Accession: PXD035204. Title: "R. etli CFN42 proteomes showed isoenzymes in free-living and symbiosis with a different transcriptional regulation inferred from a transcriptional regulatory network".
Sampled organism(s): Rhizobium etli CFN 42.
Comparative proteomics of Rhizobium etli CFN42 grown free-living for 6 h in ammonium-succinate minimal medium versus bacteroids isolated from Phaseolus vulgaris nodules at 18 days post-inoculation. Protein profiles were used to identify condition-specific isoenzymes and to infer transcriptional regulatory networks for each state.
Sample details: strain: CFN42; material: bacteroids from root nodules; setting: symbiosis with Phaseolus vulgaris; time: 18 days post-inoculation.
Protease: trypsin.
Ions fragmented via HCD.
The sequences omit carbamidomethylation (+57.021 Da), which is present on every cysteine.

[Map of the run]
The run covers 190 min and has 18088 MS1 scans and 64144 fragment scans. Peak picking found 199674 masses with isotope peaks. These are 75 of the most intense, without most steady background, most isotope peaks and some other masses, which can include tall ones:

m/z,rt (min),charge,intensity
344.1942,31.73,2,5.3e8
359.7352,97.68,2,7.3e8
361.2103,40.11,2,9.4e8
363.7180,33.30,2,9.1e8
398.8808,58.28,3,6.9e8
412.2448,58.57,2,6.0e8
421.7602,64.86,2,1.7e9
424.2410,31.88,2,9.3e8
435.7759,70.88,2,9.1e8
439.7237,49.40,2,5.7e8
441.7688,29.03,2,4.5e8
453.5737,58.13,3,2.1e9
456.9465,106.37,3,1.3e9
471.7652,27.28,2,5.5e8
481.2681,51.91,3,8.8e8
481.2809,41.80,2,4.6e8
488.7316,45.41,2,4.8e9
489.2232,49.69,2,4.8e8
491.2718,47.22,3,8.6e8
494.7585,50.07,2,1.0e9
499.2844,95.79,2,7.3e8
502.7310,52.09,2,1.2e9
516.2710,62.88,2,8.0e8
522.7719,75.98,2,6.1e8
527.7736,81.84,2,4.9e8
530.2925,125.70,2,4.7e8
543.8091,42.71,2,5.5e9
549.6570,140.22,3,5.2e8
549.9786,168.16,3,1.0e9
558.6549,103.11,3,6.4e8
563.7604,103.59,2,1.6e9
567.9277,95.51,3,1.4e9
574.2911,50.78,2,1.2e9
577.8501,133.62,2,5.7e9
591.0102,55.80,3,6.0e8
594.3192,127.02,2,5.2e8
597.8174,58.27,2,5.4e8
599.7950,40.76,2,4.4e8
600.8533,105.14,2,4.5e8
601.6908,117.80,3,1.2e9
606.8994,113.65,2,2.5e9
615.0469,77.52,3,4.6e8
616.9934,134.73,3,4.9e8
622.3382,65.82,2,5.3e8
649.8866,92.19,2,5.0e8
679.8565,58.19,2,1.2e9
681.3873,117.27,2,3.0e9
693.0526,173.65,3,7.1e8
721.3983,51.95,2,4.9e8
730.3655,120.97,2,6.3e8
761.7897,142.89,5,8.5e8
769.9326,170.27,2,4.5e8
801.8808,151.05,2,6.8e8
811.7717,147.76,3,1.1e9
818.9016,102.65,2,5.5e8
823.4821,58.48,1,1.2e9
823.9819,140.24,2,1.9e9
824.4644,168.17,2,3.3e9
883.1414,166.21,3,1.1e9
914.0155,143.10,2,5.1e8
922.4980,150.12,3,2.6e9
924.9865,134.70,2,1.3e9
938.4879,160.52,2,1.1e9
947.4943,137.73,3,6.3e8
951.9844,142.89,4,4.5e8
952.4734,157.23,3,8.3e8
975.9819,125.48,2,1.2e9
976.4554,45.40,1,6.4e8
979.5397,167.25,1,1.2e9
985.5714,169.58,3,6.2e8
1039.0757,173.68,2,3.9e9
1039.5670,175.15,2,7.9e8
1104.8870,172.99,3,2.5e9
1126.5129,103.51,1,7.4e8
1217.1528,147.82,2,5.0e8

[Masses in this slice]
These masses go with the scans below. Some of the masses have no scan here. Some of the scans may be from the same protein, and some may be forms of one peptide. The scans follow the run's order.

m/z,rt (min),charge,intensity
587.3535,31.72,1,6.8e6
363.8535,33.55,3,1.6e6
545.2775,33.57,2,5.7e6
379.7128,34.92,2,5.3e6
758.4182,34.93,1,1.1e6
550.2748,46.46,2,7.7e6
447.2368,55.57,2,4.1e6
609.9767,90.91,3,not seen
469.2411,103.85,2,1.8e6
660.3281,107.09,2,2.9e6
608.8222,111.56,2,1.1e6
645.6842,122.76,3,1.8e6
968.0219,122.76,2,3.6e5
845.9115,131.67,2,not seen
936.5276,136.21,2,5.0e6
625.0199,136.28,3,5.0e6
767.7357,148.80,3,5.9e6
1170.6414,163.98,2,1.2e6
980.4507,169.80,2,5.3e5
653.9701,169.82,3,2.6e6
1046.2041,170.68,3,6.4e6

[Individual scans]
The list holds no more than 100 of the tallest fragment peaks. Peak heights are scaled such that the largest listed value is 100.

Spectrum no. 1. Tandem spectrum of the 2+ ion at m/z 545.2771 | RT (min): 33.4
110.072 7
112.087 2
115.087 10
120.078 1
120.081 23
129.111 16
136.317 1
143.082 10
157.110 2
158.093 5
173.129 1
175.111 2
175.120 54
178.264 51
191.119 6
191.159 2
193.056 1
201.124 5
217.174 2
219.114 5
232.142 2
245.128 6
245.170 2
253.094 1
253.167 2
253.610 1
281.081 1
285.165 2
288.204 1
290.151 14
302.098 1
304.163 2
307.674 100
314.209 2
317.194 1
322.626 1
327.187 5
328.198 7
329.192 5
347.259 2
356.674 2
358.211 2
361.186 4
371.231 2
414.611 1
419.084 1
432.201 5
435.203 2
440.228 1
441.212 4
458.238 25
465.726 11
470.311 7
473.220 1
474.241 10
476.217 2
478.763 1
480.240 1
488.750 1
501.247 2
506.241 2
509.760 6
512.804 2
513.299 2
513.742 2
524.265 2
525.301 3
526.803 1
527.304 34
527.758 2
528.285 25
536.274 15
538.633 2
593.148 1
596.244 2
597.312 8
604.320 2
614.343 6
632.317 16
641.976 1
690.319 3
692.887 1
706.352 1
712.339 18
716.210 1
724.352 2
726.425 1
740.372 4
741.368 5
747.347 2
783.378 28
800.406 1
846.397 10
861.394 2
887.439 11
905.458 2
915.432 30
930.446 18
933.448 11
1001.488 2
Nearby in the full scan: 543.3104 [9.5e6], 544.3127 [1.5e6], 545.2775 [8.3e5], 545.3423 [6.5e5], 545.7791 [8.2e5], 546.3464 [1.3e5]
Sequences that fit:
1. AAFADRPGER, probability 99%
Protein: Probable methyltransferase protein (RHE_PC00054, Q2K197)
What each peak is: imm(R-NH3) = 112.087; a2 = 115.087; imm(F) = 120.081; b2 = 143.082; y1-H2O = 157.110; y1-NH3 = 158.093; y1 = 175.120; internal-AF-CO = 191.119; internal-AF = 219.114; b3 = 290.151; y2 = 304.163; y5²⁺ = 307.674; b7-NH3²⁺ = 356.674; b4 = 361.186; y4-H2O = 440.228; y4-NH3 = 441.212; y4 = 458.238; y8-NH3²⁺ = 465.726; y8²⁺ = 474.241; b5 = 476.217; y9-NH3²⁺ = 501.247; y9²⁺ = 509.760; prec-H2O²⁺ = 536.274; y5-NH3 = 597.312; a6 = 604.320; y5 = 614.343; b6 = 632.317; b7-NH3 = 712.339; y7-NH3 = 783.378; y7 = 800.406; a9 = 887.439; b9 = 915.432; y8-NH3 = 930.446; y9-NH3 = 1001.488

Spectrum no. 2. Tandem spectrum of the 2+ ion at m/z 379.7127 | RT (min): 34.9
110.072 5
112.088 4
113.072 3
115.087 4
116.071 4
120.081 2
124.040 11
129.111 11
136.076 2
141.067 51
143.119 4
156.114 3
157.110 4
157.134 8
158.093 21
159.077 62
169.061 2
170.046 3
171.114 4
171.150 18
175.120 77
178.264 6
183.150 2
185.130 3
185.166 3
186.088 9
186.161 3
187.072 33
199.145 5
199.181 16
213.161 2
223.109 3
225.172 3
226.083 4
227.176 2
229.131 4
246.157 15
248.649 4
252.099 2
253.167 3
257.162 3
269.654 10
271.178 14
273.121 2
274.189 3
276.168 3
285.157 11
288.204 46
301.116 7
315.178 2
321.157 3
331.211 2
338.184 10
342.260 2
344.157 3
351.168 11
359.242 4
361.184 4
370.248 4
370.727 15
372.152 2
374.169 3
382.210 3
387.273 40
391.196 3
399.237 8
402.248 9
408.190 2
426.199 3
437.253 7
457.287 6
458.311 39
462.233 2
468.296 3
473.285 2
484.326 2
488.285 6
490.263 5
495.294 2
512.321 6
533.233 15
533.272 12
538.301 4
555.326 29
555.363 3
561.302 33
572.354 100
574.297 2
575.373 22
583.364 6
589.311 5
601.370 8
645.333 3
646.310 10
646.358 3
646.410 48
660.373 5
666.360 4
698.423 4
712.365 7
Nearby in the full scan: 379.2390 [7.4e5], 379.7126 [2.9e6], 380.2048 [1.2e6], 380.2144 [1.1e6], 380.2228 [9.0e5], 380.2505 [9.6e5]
Sequences that fit:
1. GENAVLR, probability 90%
Protein: Permease protein (RHE_CH01453, Q2KA80)
What each peak is: imm(R-NH3) = 112.088; internal-AV-CO = 143.119; y1-H2O = 157.110; y1-NH3 = 158.093; a2 = 159.077; b2-H2O = 169.061; internal-AV = 171.114; y1 = 175.120; internal-VL-CO = 185.166; internal-NA = 186.088; b2 = 187.072; internal-VL = 213.161; y2-NH3 = 271.178; a3 = 273.121; internal-NAV = 285.157; y2 = 288.204; b3 = 301.116; a4 = 344.157; y3-NH3 = 370.248; b4 = 372.152; y3 = 387.273; y4 = 458.311; y5-NH3 = 555.326; y5 = 572.354

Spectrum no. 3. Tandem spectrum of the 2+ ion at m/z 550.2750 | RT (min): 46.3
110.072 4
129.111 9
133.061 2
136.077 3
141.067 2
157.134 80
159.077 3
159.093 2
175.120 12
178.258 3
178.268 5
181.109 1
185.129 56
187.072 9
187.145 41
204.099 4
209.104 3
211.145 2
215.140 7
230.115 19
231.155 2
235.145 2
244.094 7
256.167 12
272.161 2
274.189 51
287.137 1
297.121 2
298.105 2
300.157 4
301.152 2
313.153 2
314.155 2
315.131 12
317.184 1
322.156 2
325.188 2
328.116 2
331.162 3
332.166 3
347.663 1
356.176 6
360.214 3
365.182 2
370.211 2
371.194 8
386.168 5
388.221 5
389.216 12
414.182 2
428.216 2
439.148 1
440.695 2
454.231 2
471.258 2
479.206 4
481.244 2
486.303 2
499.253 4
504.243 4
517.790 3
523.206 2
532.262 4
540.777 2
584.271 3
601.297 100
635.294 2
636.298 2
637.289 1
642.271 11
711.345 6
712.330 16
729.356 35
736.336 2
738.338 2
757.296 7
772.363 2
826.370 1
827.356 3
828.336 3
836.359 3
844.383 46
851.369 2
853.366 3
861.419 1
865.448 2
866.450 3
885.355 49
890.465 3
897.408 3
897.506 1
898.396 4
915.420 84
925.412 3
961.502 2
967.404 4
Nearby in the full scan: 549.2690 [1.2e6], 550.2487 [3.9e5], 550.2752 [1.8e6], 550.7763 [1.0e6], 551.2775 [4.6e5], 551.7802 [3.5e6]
Sequences that fit:
1. ALADQPDDVR, probability 99%
Protein: Probable methyltransferase protein (RHE_PC00054, Q2K197)
What each peak is: a2 = 157.134; internal-AD-CO = 159.077; y1 = 175.120; b2 = 185.129; internal-AD = 187.072; internal-DQ = 244.094; b3 = 256.167; y2 = 274.189; internal-LAD = 300.157; y5²⁺ = 301.152; internal-ADQ = 315.131; internal-PDD = 328.116; y6-H2O²⁺ = 356.176; y6²⁺ = 365.182; b4 = 371.194; y3 = 389.216; y7-NH3²⁺ = 414.182; internal-LADQ = 428.216; a5 = 471.258; b5-H2O = 481.244; b5 = 499.253; y4 = 504.243; y5-NH3 = 584.271; y5 = 601.297; y6-H2O = 711.345; y6-NH3 = 712.330; y6 = 729.356; y7-NH3 = 827.356; y7 = 844.383; y8-H2O = 897.408; y8-NH3 = 898.396; y8 = 915.420

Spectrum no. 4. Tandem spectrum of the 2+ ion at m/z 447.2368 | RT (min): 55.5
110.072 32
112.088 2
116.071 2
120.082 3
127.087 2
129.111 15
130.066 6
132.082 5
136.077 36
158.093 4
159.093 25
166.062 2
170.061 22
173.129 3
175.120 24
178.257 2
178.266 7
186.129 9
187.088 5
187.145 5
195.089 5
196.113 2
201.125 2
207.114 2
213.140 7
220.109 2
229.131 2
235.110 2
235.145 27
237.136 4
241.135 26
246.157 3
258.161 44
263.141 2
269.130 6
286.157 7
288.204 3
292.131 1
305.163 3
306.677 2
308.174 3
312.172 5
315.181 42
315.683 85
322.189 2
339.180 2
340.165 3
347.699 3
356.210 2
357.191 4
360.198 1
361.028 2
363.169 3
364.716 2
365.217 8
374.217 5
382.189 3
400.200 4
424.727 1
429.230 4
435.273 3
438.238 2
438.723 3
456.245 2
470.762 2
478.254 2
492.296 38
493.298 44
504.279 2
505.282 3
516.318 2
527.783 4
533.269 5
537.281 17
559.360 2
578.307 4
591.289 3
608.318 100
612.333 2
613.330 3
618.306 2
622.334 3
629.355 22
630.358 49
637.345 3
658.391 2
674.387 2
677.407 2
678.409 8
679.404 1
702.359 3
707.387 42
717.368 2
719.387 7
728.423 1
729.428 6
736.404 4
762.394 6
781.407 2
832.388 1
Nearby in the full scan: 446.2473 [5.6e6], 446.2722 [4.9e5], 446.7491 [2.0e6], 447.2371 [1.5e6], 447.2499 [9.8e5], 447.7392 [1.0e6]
Sequences that fit:
1. WVAYQAR, probability 99%
Protein: Probable methyltransferase protein (RHE_PC00054, Q2K197)
What each peak is: imm(R-NH3) = 112.088; imm(Y) = 136.077; y1-NH3 = 158.093; imm(W) = 159.093; y1 = 175.120; y2-NH3 = 229.131; y2 = 246.157; a2 = 258.161; b2 = 286.157; b3-H2O = 339.180; b3 = 357.191; internal-AYQ = 363.169; y3 = 374.217; prec-NH3²⁺ = 438.723; y4 = 537.281; y5-NH3 = 591.289; y5 = 608.318; y6 = 707.387
Probable second peptide in the scan: YVHGLFR [z=2] - b2 = 263.141; y2 = 322.189; b3 = 400.200; y3 = 435.273; y4 = 492.296; y5 = 629.355; y6 = 728.423

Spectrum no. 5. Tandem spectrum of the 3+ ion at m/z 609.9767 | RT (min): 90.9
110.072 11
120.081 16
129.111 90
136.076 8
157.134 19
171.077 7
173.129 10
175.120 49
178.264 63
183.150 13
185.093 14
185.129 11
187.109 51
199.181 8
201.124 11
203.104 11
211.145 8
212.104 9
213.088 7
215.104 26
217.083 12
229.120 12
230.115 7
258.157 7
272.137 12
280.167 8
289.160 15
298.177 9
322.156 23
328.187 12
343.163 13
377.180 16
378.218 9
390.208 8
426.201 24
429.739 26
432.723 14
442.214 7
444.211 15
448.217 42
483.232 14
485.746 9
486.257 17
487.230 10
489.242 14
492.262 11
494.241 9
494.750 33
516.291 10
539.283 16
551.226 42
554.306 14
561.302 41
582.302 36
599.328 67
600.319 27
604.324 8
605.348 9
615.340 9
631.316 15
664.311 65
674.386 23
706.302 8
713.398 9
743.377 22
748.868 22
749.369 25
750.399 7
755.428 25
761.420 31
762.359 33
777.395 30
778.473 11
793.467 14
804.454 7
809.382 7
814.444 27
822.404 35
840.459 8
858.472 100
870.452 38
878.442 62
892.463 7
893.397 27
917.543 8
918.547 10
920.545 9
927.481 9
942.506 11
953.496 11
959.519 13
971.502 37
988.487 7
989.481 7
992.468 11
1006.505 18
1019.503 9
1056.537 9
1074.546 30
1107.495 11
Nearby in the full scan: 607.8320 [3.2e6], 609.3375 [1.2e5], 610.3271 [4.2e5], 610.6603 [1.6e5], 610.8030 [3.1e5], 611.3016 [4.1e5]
Sequences that fit: no confident match

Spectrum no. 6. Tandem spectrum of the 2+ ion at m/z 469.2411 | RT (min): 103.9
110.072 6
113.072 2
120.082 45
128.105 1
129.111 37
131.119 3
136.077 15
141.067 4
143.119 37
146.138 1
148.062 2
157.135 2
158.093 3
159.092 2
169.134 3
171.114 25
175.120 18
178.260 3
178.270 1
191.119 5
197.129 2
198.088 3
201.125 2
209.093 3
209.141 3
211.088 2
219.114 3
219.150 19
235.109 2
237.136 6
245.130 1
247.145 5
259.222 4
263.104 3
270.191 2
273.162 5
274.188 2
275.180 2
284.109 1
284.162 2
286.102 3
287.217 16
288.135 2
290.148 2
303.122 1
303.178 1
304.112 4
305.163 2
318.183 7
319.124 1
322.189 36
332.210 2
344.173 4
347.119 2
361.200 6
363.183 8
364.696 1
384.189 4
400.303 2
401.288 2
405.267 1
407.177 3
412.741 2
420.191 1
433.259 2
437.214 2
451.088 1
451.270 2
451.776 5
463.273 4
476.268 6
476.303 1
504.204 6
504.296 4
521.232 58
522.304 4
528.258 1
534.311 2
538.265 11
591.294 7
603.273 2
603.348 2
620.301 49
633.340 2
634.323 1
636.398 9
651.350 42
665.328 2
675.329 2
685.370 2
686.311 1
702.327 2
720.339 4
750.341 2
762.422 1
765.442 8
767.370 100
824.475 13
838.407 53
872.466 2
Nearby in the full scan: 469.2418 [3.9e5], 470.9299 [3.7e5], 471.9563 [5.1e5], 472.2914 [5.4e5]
Sequences that fit:
1. VAFVCWR, probability 99%
Protein: Probable methyltransferase protein (RHE_PC00054, Q2K197)
What each peak is: imm(F) = 120.082; a2 = 143.119; y1-NH3 = 158.093; imm(W) = 159.092; b2 = 171.114; y1 = 175.120; internal-AF-CO = 191.119; internal-AF = 219.114; internal-FV-CO = 219.150; internal-FV = 247.145; b3 = 318.183; internal-CW-CO = 319.124; y2-NH3 = 344.173; internal-CW = 347.119; y2 = 361.200; y5²⁺ = 384.189; internal-FVC = 407.177; y3-NH3 = 504.204; y3 = 521.232; y4-NH3 = 603.273; y4 = 620.301; y5-NH3 = 750.341; y5 = 767.370; y6 = 838.407

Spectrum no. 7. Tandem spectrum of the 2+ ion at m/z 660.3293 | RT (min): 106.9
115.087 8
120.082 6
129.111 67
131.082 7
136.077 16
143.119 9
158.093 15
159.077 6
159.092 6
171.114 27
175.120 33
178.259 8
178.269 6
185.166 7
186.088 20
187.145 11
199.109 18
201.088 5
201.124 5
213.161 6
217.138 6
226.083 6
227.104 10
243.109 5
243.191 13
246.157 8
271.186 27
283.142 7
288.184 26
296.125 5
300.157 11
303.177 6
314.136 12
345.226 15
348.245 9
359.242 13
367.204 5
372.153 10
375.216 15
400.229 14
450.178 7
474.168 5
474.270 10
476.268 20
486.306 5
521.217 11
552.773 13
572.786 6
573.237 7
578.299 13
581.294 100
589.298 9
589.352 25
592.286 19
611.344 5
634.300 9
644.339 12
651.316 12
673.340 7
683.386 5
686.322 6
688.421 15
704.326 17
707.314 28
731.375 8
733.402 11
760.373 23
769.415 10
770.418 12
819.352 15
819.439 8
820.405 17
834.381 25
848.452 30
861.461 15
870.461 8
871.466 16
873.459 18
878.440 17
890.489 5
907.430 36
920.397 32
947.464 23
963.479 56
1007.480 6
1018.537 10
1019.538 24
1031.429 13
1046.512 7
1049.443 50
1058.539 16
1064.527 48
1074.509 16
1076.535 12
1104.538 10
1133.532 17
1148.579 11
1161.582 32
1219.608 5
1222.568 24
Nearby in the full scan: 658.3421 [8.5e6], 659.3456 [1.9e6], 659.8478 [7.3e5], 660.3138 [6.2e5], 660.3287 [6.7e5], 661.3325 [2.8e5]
Sequences that fit:
1. GTPTDCVIMGIR, probability 99%
Protein: 5'-nucleotidase SurE (surE, Q2K966)
What each peak is: a2 = 131.082; y1-NH3 = 158.093; b2 = 159.077; y1 = 175.120; internal-PTD-H2O = 296.125; internal-TPT = 300.157; internal-PTD = 314.136; y3 = 345.226; internal-PTDC = 474.168; y4 = 476.268; y10-NH3²⁺ = 572.786; internal-PTDCV = 573.237; y10²⁺ = 581.294; y5 = 589.352; internal-PTDCVI = 686.322; y6 = 688.421; y7 = 848.452; y8 = 963.479; y9-H2O = 1046.512; y9 = 1064.527; y10 = 1161.582

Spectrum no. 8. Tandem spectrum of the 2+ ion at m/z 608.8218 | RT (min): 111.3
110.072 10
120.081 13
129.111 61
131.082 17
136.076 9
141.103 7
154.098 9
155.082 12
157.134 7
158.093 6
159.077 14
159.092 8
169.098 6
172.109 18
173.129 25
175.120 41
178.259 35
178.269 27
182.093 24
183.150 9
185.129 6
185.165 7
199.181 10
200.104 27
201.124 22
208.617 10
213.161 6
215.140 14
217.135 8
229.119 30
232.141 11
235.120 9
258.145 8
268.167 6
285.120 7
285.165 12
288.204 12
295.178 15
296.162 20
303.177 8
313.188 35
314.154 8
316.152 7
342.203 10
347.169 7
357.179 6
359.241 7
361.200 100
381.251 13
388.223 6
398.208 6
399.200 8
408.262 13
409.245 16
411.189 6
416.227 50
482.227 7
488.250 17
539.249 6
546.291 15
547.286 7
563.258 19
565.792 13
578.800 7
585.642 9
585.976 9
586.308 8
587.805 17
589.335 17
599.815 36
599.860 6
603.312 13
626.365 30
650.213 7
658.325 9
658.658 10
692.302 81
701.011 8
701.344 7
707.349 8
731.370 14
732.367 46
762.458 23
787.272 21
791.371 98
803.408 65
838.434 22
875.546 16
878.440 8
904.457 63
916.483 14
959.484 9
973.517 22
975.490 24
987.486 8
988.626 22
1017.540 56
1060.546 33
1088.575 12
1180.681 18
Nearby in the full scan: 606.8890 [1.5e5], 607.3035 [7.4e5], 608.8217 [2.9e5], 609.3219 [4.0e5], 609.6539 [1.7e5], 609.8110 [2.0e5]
Sequences that fit:
1. QALLVESDWR, probability 99%
Protein: Permease protein (RHE_CH01453, Q2KA80)
What each peak is: y1-NH3 = 158.093; imm(W) = 159.092; a2 = 172.109; y1 = 175.120; b2-H2O = 182.093; b2 = 200.104; b3-H2O = 295.178; b3-NH3 = 296.162; b3 = 313.188; internal-VES = 316.152; internal-LVE = 342.203; y2 = 361.200; b4-H2O = 408.262; b4-NH3 = 409.245; y4 = 563.258; prec-H2O²⁺ = 599.815; y5 = 692.302; y6 = 791.371; b8-H2O = 838.434; y7 = 904.457; y8 = 1017.540; y9 = 1088.575

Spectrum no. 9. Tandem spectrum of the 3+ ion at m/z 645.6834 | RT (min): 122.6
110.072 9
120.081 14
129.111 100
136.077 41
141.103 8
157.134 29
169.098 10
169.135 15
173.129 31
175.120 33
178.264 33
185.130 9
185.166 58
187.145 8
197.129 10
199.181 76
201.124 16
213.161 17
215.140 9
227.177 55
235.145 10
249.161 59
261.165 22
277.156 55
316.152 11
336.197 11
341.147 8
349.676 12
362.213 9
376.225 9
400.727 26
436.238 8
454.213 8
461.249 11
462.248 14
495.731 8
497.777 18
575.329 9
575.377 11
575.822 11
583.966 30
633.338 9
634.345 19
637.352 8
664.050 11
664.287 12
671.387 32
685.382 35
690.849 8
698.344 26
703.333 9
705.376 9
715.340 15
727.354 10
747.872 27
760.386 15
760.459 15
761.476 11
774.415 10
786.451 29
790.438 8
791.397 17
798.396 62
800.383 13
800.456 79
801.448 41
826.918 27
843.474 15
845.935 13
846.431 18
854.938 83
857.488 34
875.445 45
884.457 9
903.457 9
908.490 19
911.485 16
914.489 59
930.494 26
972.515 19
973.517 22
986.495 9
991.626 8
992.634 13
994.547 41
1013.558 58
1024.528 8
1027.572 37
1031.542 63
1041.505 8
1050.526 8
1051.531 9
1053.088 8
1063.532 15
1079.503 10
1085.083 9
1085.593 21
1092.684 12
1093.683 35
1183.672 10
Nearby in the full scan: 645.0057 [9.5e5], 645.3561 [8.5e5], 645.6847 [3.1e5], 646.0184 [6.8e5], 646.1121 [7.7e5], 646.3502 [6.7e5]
Sequences that fit:
1. ILLTNDDGVHAGGLAALER, probability 99%
Protein: 5'-nucleotidase SurE (surE, Q2K966)
What each peak is: imm(H) = 110.072; y1 = 175.120; a2 = 199.181; b2 = 227.177; y10²⁺ = 497.777; y12²⁺ = 575.822; y13²⁺ = 633.338; y14²⁺ = 690.849; y15²⁺ = 747.872; y8 = 786.451; y16²⁺ = 798.396; y17-H2O²⁺ = 845.935; y17-NH3²⁺ = 846.431; y17²⁺ = 854.938; y9 = 857.488; y18²⁺ = 911.485; y10 = 994.547
Probable second peptide in the scan: ALPAGDWHIETAPLTANR [z=3] - b2 = 185.130; y4 = 461.249; y6 = 671.387; y8 = 843.474; y9 = 972.515

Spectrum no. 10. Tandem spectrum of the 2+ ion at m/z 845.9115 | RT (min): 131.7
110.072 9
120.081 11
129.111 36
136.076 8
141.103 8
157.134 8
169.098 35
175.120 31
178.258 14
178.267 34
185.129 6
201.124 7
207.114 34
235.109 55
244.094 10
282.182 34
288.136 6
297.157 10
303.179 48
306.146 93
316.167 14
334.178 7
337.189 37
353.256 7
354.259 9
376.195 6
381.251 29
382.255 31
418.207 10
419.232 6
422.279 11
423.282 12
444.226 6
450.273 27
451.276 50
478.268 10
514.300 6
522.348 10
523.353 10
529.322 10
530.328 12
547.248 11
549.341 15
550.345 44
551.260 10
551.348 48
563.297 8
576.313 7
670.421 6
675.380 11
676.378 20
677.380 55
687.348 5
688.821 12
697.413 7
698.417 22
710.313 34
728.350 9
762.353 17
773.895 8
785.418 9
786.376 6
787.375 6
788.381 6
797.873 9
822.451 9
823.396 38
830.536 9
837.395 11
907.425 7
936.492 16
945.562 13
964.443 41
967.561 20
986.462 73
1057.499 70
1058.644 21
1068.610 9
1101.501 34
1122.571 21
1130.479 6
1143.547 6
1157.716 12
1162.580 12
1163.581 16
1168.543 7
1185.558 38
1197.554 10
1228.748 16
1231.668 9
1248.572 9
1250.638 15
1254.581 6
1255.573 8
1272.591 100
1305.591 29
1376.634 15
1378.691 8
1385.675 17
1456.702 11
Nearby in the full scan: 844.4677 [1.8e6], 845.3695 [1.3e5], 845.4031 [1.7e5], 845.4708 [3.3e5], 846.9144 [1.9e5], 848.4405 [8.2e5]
Sequences that fit:
1. SFALSQAYLYEDGAR, probability 99%
Protein: 5'-nucleotidase SurE (surE, Q2K966)
What each peak is: imm(F) = 120.081; imm(Y) = 136.076; y1 = 175.120; a2 = 207.114; b2 = 235.109; internal-DGA = 244.094; b3-H2O = 288.136; y3 = 303.179; b3 = 306.146; y4 = 418.207; b4 = 419.232; y5 = 547.248; b7-H2O = 687.348; y6 = 710.313; y7 = 823.396; prec-NH3²⁺ = 837.395; y8 = 986.462; y9 = 1057.499; y10-NH3 = 1168.543; y10 = 1185.558; y11-H2O = 1254.581; y11-NH3 = 1255.573; y11 = 1272.591; y12 = 1385.675; y13 = 1456.702

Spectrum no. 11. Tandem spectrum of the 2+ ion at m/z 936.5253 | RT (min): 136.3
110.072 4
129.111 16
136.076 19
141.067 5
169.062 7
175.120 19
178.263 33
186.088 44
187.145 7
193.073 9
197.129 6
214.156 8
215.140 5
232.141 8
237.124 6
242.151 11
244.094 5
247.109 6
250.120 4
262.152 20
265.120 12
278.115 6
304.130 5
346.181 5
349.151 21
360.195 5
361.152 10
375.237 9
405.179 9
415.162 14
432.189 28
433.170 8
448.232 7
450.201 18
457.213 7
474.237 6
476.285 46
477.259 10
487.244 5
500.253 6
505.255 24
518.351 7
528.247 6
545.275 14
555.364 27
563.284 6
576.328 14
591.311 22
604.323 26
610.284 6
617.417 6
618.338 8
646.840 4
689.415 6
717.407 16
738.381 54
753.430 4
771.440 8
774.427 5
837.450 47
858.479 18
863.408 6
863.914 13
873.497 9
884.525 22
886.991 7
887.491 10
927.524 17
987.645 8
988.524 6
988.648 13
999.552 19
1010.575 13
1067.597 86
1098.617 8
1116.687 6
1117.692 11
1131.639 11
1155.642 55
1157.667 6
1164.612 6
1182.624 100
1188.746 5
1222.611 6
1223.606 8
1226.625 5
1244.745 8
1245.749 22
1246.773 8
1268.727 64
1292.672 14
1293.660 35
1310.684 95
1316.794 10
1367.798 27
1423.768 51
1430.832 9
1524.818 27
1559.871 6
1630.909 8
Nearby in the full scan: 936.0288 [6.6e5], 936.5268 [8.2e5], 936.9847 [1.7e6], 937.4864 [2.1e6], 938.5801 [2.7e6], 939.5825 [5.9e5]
Sequences that fit:
1. VGPGGHVLGVDISEPLIGR, probability 99%
Protein: Probable methyltransferase protein (RHE_PC00054, Q2K197)
What each peak is: imm(H) = 110.072; y1 = 175.120; y2 = 232.141; internal-PGGHV = 448.232; a6 = 477.259; b6-H2O = 487.244; b6 = 505.255; y5 = 555.364; a7 = 576.328; b7 = 604.323; a8 = 689.415; b8 = 717.407; y7-H2O = 753.430; y7 = 771.440; b9 = 774.427; y17²⁺ = 858.479; b10 = 873.497; y8 = 884.525; y18²⁺ = 886.991; y18²⁺ isotope = 887.491; prec-H2O²⁺ = 927.524; b11 = 988.524; y9 = 999.552; y10 = 1098.617; y11 = 1155.642; y12 = 1268.727; y13 = 1367.798

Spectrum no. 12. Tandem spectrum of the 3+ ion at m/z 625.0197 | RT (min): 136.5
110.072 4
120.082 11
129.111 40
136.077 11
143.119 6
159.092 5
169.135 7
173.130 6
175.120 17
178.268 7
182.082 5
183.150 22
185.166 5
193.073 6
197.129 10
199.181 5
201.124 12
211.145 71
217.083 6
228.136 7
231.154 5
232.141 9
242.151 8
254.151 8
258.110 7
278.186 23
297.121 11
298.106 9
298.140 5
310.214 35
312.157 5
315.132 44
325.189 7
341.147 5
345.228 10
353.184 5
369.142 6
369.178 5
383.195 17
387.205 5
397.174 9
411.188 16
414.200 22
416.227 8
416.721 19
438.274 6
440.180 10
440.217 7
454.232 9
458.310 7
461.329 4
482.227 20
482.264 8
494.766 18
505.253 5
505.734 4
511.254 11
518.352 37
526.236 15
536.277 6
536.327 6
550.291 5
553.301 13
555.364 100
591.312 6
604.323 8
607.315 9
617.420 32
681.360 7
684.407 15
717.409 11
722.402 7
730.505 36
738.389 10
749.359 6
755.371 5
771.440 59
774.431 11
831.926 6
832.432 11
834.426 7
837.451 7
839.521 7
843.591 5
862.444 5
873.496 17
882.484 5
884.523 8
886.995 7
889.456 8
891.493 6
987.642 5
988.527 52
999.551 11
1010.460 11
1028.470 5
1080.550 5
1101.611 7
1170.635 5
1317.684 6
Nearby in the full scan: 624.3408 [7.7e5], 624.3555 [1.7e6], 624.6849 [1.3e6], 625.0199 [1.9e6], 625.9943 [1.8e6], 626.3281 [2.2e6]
Sequences that fit:
1. VGPGGHVLGVDISEPLIGR isolated at M+1, probability 99%
Protein: Probable methyltransferase protein (RHE_PC00054, Q2K197)
What each peak is: imm(H) = 110.072; y1 = 175.120; y2 = 232.141; b3 = 254.151; y5²⁺ = 278.186; y3 = 345.228; y4 = 458.310; b11²⁺ = 494.766; b6 = 505.253; y5 = 555.364; b7 = 604.323; y6 = 684.407; b8 = 717.409; y7 = 771.440; b9 = 774.431; b10 = 873.496; y8 = 884.523; y18²⁺ = 886.995; b11 = 988.527; y9 = 999.551; b12 = 1101.611; b13-H2O = 1170.635; b14 = 1317.684

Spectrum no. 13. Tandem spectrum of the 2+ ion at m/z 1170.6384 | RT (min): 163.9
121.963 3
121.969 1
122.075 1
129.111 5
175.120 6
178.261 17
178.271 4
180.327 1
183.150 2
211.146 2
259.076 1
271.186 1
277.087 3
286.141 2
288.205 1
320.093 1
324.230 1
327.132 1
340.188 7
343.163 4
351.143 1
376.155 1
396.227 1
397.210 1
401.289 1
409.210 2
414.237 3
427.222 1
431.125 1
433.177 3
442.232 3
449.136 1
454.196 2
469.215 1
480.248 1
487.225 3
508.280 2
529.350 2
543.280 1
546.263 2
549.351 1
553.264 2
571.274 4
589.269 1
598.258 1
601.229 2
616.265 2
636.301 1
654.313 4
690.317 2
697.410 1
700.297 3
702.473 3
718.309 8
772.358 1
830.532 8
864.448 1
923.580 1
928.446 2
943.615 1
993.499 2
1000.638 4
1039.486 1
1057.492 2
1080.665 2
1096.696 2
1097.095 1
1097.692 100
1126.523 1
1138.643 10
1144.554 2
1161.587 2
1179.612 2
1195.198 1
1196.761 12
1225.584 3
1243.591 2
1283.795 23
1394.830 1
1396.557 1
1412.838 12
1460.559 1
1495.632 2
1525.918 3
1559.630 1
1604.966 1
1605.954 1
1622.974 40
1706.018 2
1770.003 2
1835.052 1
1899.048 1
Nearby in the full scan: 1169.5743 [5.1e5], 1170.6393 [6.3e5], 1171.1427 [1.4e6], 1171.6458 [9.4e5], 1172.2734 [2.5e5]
Sequences that fit: unidentified

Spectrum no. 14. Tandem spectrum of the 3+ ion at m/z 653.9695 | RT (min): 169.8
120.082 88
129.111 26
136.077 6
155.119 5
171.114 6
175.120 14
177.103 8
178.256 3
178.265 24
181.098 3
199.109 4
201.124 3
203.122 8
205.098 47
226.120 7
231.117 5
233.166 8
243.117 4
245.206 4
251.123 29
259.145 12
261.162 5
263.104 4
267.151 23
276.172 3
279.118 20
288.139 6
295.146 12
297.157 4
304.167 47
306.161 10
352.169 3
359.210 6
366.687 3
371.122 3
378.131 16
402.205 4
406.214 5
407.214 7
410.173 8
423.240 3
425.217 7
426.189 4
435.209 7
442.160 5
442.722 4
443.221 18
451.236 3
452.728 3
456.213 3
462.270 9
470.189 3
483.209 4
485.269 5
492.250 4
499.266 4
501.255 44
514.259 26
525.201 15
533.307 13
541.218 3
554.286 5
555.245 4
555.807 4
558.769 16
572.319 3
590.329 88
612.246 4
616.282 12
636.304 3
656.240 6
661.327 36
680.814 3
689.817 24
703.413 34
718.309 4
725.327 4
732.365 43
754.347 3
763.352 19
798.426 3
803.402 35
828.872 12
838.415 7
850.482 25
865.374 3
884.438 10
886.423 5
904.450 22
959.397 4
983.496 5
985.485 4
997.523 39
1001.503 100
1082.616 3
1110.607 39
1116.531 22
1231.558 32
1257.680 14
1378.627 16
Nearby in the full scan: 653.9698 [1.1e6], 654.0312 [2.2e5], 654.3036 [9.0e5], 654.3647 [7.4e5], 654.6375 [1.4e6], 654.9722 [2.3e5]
Sequences that fit:
1. FGVMFFDDPTAAFAHMR, probability 99%
Protein: Probable methyltransferase protein (RHE_PC00054, Q2K197)
What each peak is: imm(F) = 120.082; internal-PT-CO = 171.114; y1 = 175.120; a2 = 177.103; internal-PT-H2O = 181.098; internal-PT = 199.109; internal-VM-CO = 203.122; b2 = 205.098; internal-VM = 231.117; internal-MF-CO = 251.123; internal-FD = 263.104; internal-FF-CO = 267.151; a3 = 276.172; internal-MF = 279.118; internal-GVM = 288.139; internal-FF = 295.146; b3 = 304.167; y2 = 306.161; y6²⁺ = 366.687; internal-FDD = 378.131; y7²⁺ = 402.205; a4 = 407.214; internal-FFD = 410.173; internal-MFF = 426.189; b4 = 435.209; y3 = 443.221; y8²⁺ = 452.728; y9-H2O²⁺ = 492.250; y9²⁺ = 501.255; y4 = 514.259; internal-FFDD = 525.201; internal-MFFD = 541.218; y10²⁺ = 558.769; y11²⁺ = 616.282; y5 = 661.327; y12-H2O²⁺ = 680.814; y12²⁺ = 689.817; y6 = 732.365; y13-H2O²⁺ = 754.347; y13²⁺ = 763.352; y7 = 803.402; y14²⁺ = 828.872; y8 = 904.450; b8 = 959.397; y9-H2O = 983.496; y9 = 1001.503; y10 = 1116.531; y11 = 1231.558; y12 = 1378.627

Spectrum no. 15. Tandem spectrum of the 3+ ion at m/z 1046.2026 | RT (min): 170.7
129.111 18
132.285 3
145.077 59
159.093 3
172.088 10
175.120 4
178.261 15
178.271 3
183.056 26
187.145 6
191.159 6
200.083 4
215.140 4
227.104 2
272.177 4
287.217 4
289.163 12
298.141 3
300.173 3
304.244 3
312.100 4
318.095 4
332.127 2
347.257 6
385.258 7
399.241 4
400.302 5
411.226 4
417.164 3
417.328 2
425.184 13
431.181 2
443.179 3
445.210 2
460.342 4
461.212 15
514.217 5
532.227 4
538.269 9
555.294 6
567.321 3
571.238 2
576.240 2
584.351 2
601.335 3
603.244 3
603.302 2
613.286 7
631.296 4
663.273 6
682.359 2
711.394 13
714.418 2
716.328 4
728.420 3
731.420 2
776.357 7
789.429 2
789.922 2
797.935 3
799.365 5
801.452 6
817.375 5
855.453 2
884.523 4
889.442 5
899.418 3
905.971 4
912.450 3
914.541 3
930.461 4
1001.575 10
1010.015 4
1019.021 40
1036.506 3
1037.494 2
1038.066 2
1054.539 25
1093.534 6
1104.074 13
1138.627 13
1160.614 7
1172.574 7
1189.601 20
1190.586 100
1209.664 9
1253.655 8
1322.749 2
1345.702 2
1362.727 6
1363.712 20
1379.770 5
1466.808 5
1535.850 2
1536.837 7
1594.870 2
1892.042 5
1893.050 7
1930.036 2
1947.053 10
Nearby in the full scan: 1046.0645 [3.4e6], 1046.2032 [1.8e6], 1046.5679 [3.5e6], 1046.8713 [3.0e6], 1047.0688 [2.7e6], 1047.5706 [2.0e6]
Sequences that fit:
1. TLSDDVWIVAPETDQSGLAHSLSLSEPLR, probability 99%
Protein: 5'-nucleotidase SurE (surE, Q2K966)
What each peak is: imm(W) = 159.093; y1 = 175.120; a2 = 187.145; b2 = 215.140; internal-APE = 298.141; internal-SDD = 318.095; y3 = 385.258; internal-VWI = 399.241; internal-SDDV = 417.164; internal-LSDD = 431.181; internal-PETD = 443.179; b5-H2O = 514.217; b5 = 532.227; internal-PETDQ = 571.238; y5 = 601.335; a6 = 603.302; b6-H2O = 613.286; b6 = 631.296; y6 = 714.418; y15-NH3²⁺ = 789.429; y15²⁺ = 797.935; b7-H2O = 799.365; y7 = 801.452; b7 = 817.375; y16²⁺ = 855.453; y17²⁺ = 905.971; b8-H2O = 912.450; y8 = 914.541; b8 = 930.461; y9 = 1001.575; y19-H2O²⁺ = 1010.015; y19²⁺ = 1019.021; y20²⁺ = 1054.539; y21²⁺ = 1104.074; y10 = 1138.627; y22²⁺ = 1160.614; y11 = 1209.664; y23²⁺ = 1253.655; y12 = 1322.749; y13 = 1379.770; y14 = 1466.808; y15 = 1594.870

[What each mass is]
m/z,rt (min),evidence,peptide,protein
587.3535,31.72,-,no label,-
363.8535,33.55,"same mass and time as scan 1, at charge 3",AAFADRPGER,Probable methyltransferase protein (Q2K197)
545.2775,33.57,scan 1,AAFADRPGER,Probable methyltransferase protein (Q2K197)
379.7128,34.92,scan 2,GENAVLR,Permease protein (Q2KA80)
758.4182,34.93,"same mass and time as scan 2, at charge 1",GENAVLR,Permease protein (Q2KA80)
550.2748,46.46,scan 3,ALADQPDDVR,Probable methyltransferase protein (Q2K197)
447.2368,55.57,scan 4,WVAYQAR,Probable methyltransferase protein (Q2K197)
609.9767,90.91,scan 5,no label,-
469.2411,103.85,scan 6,VAFVCWR,Probable methyltransferase protein (Q2K197)
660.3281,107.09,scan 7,GTPTDCVIMGIR,surE
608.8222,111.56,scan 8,QALLVESDWR,Permease protein (Q2KA80)
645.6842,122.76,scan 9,ILLTNDDGVHAGGLAALER,surE
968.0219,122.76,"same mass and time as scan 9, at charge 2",ILLTNDDGVHAGGLAALER,surE
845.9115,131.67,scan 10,SFALSQAYLYEDGAR,surE
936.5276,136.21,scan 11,VGPGGHVLGVDISEPLIGR,Probable methyltransferase protein (Q2K197)
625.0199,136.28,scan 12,VGPGGHVLGVDISEPLIGR isolated at M+1,Probable methyltransferase protein (Q2K197)
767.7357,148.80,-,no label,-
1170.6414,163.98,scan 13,no label,-
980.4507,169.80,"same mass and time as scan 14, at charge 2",FGVMFFDDPTAAFAHMR,Probable methyltransferase protein (Q2K197)
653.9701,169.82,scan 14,FGVMFFDDPTAAFAHMR,Probable methyltransferase protein (Q2K197)
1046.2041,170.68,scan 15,TLSDDVWIVAPETDQSGLAHSLSLSEPLR,surE

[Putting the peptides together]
- Scans 1, 3, 4, 6, 11, 12 and 14: 6 peptides of Probable methyltransferase protein (RHE_PC00054, Q2K197). These scans cover residues 20-26, 68-86, 121-137, 146-152, 242-251 and 260-269 of its 287 residues.
- Scans 2 and 8: 2 peptides of Permease protein (RHE_CH01453, Q2KA80). These scans cover residues 131-147 of its 362 residues.
- Scans 7, 9, 10 and 15: 4 peptides of 5'-nucleotidase SurE (surE, Q2K966). These scans cover residues 3-21, 25-53, 66-77 and 120-134 of its 257 residues.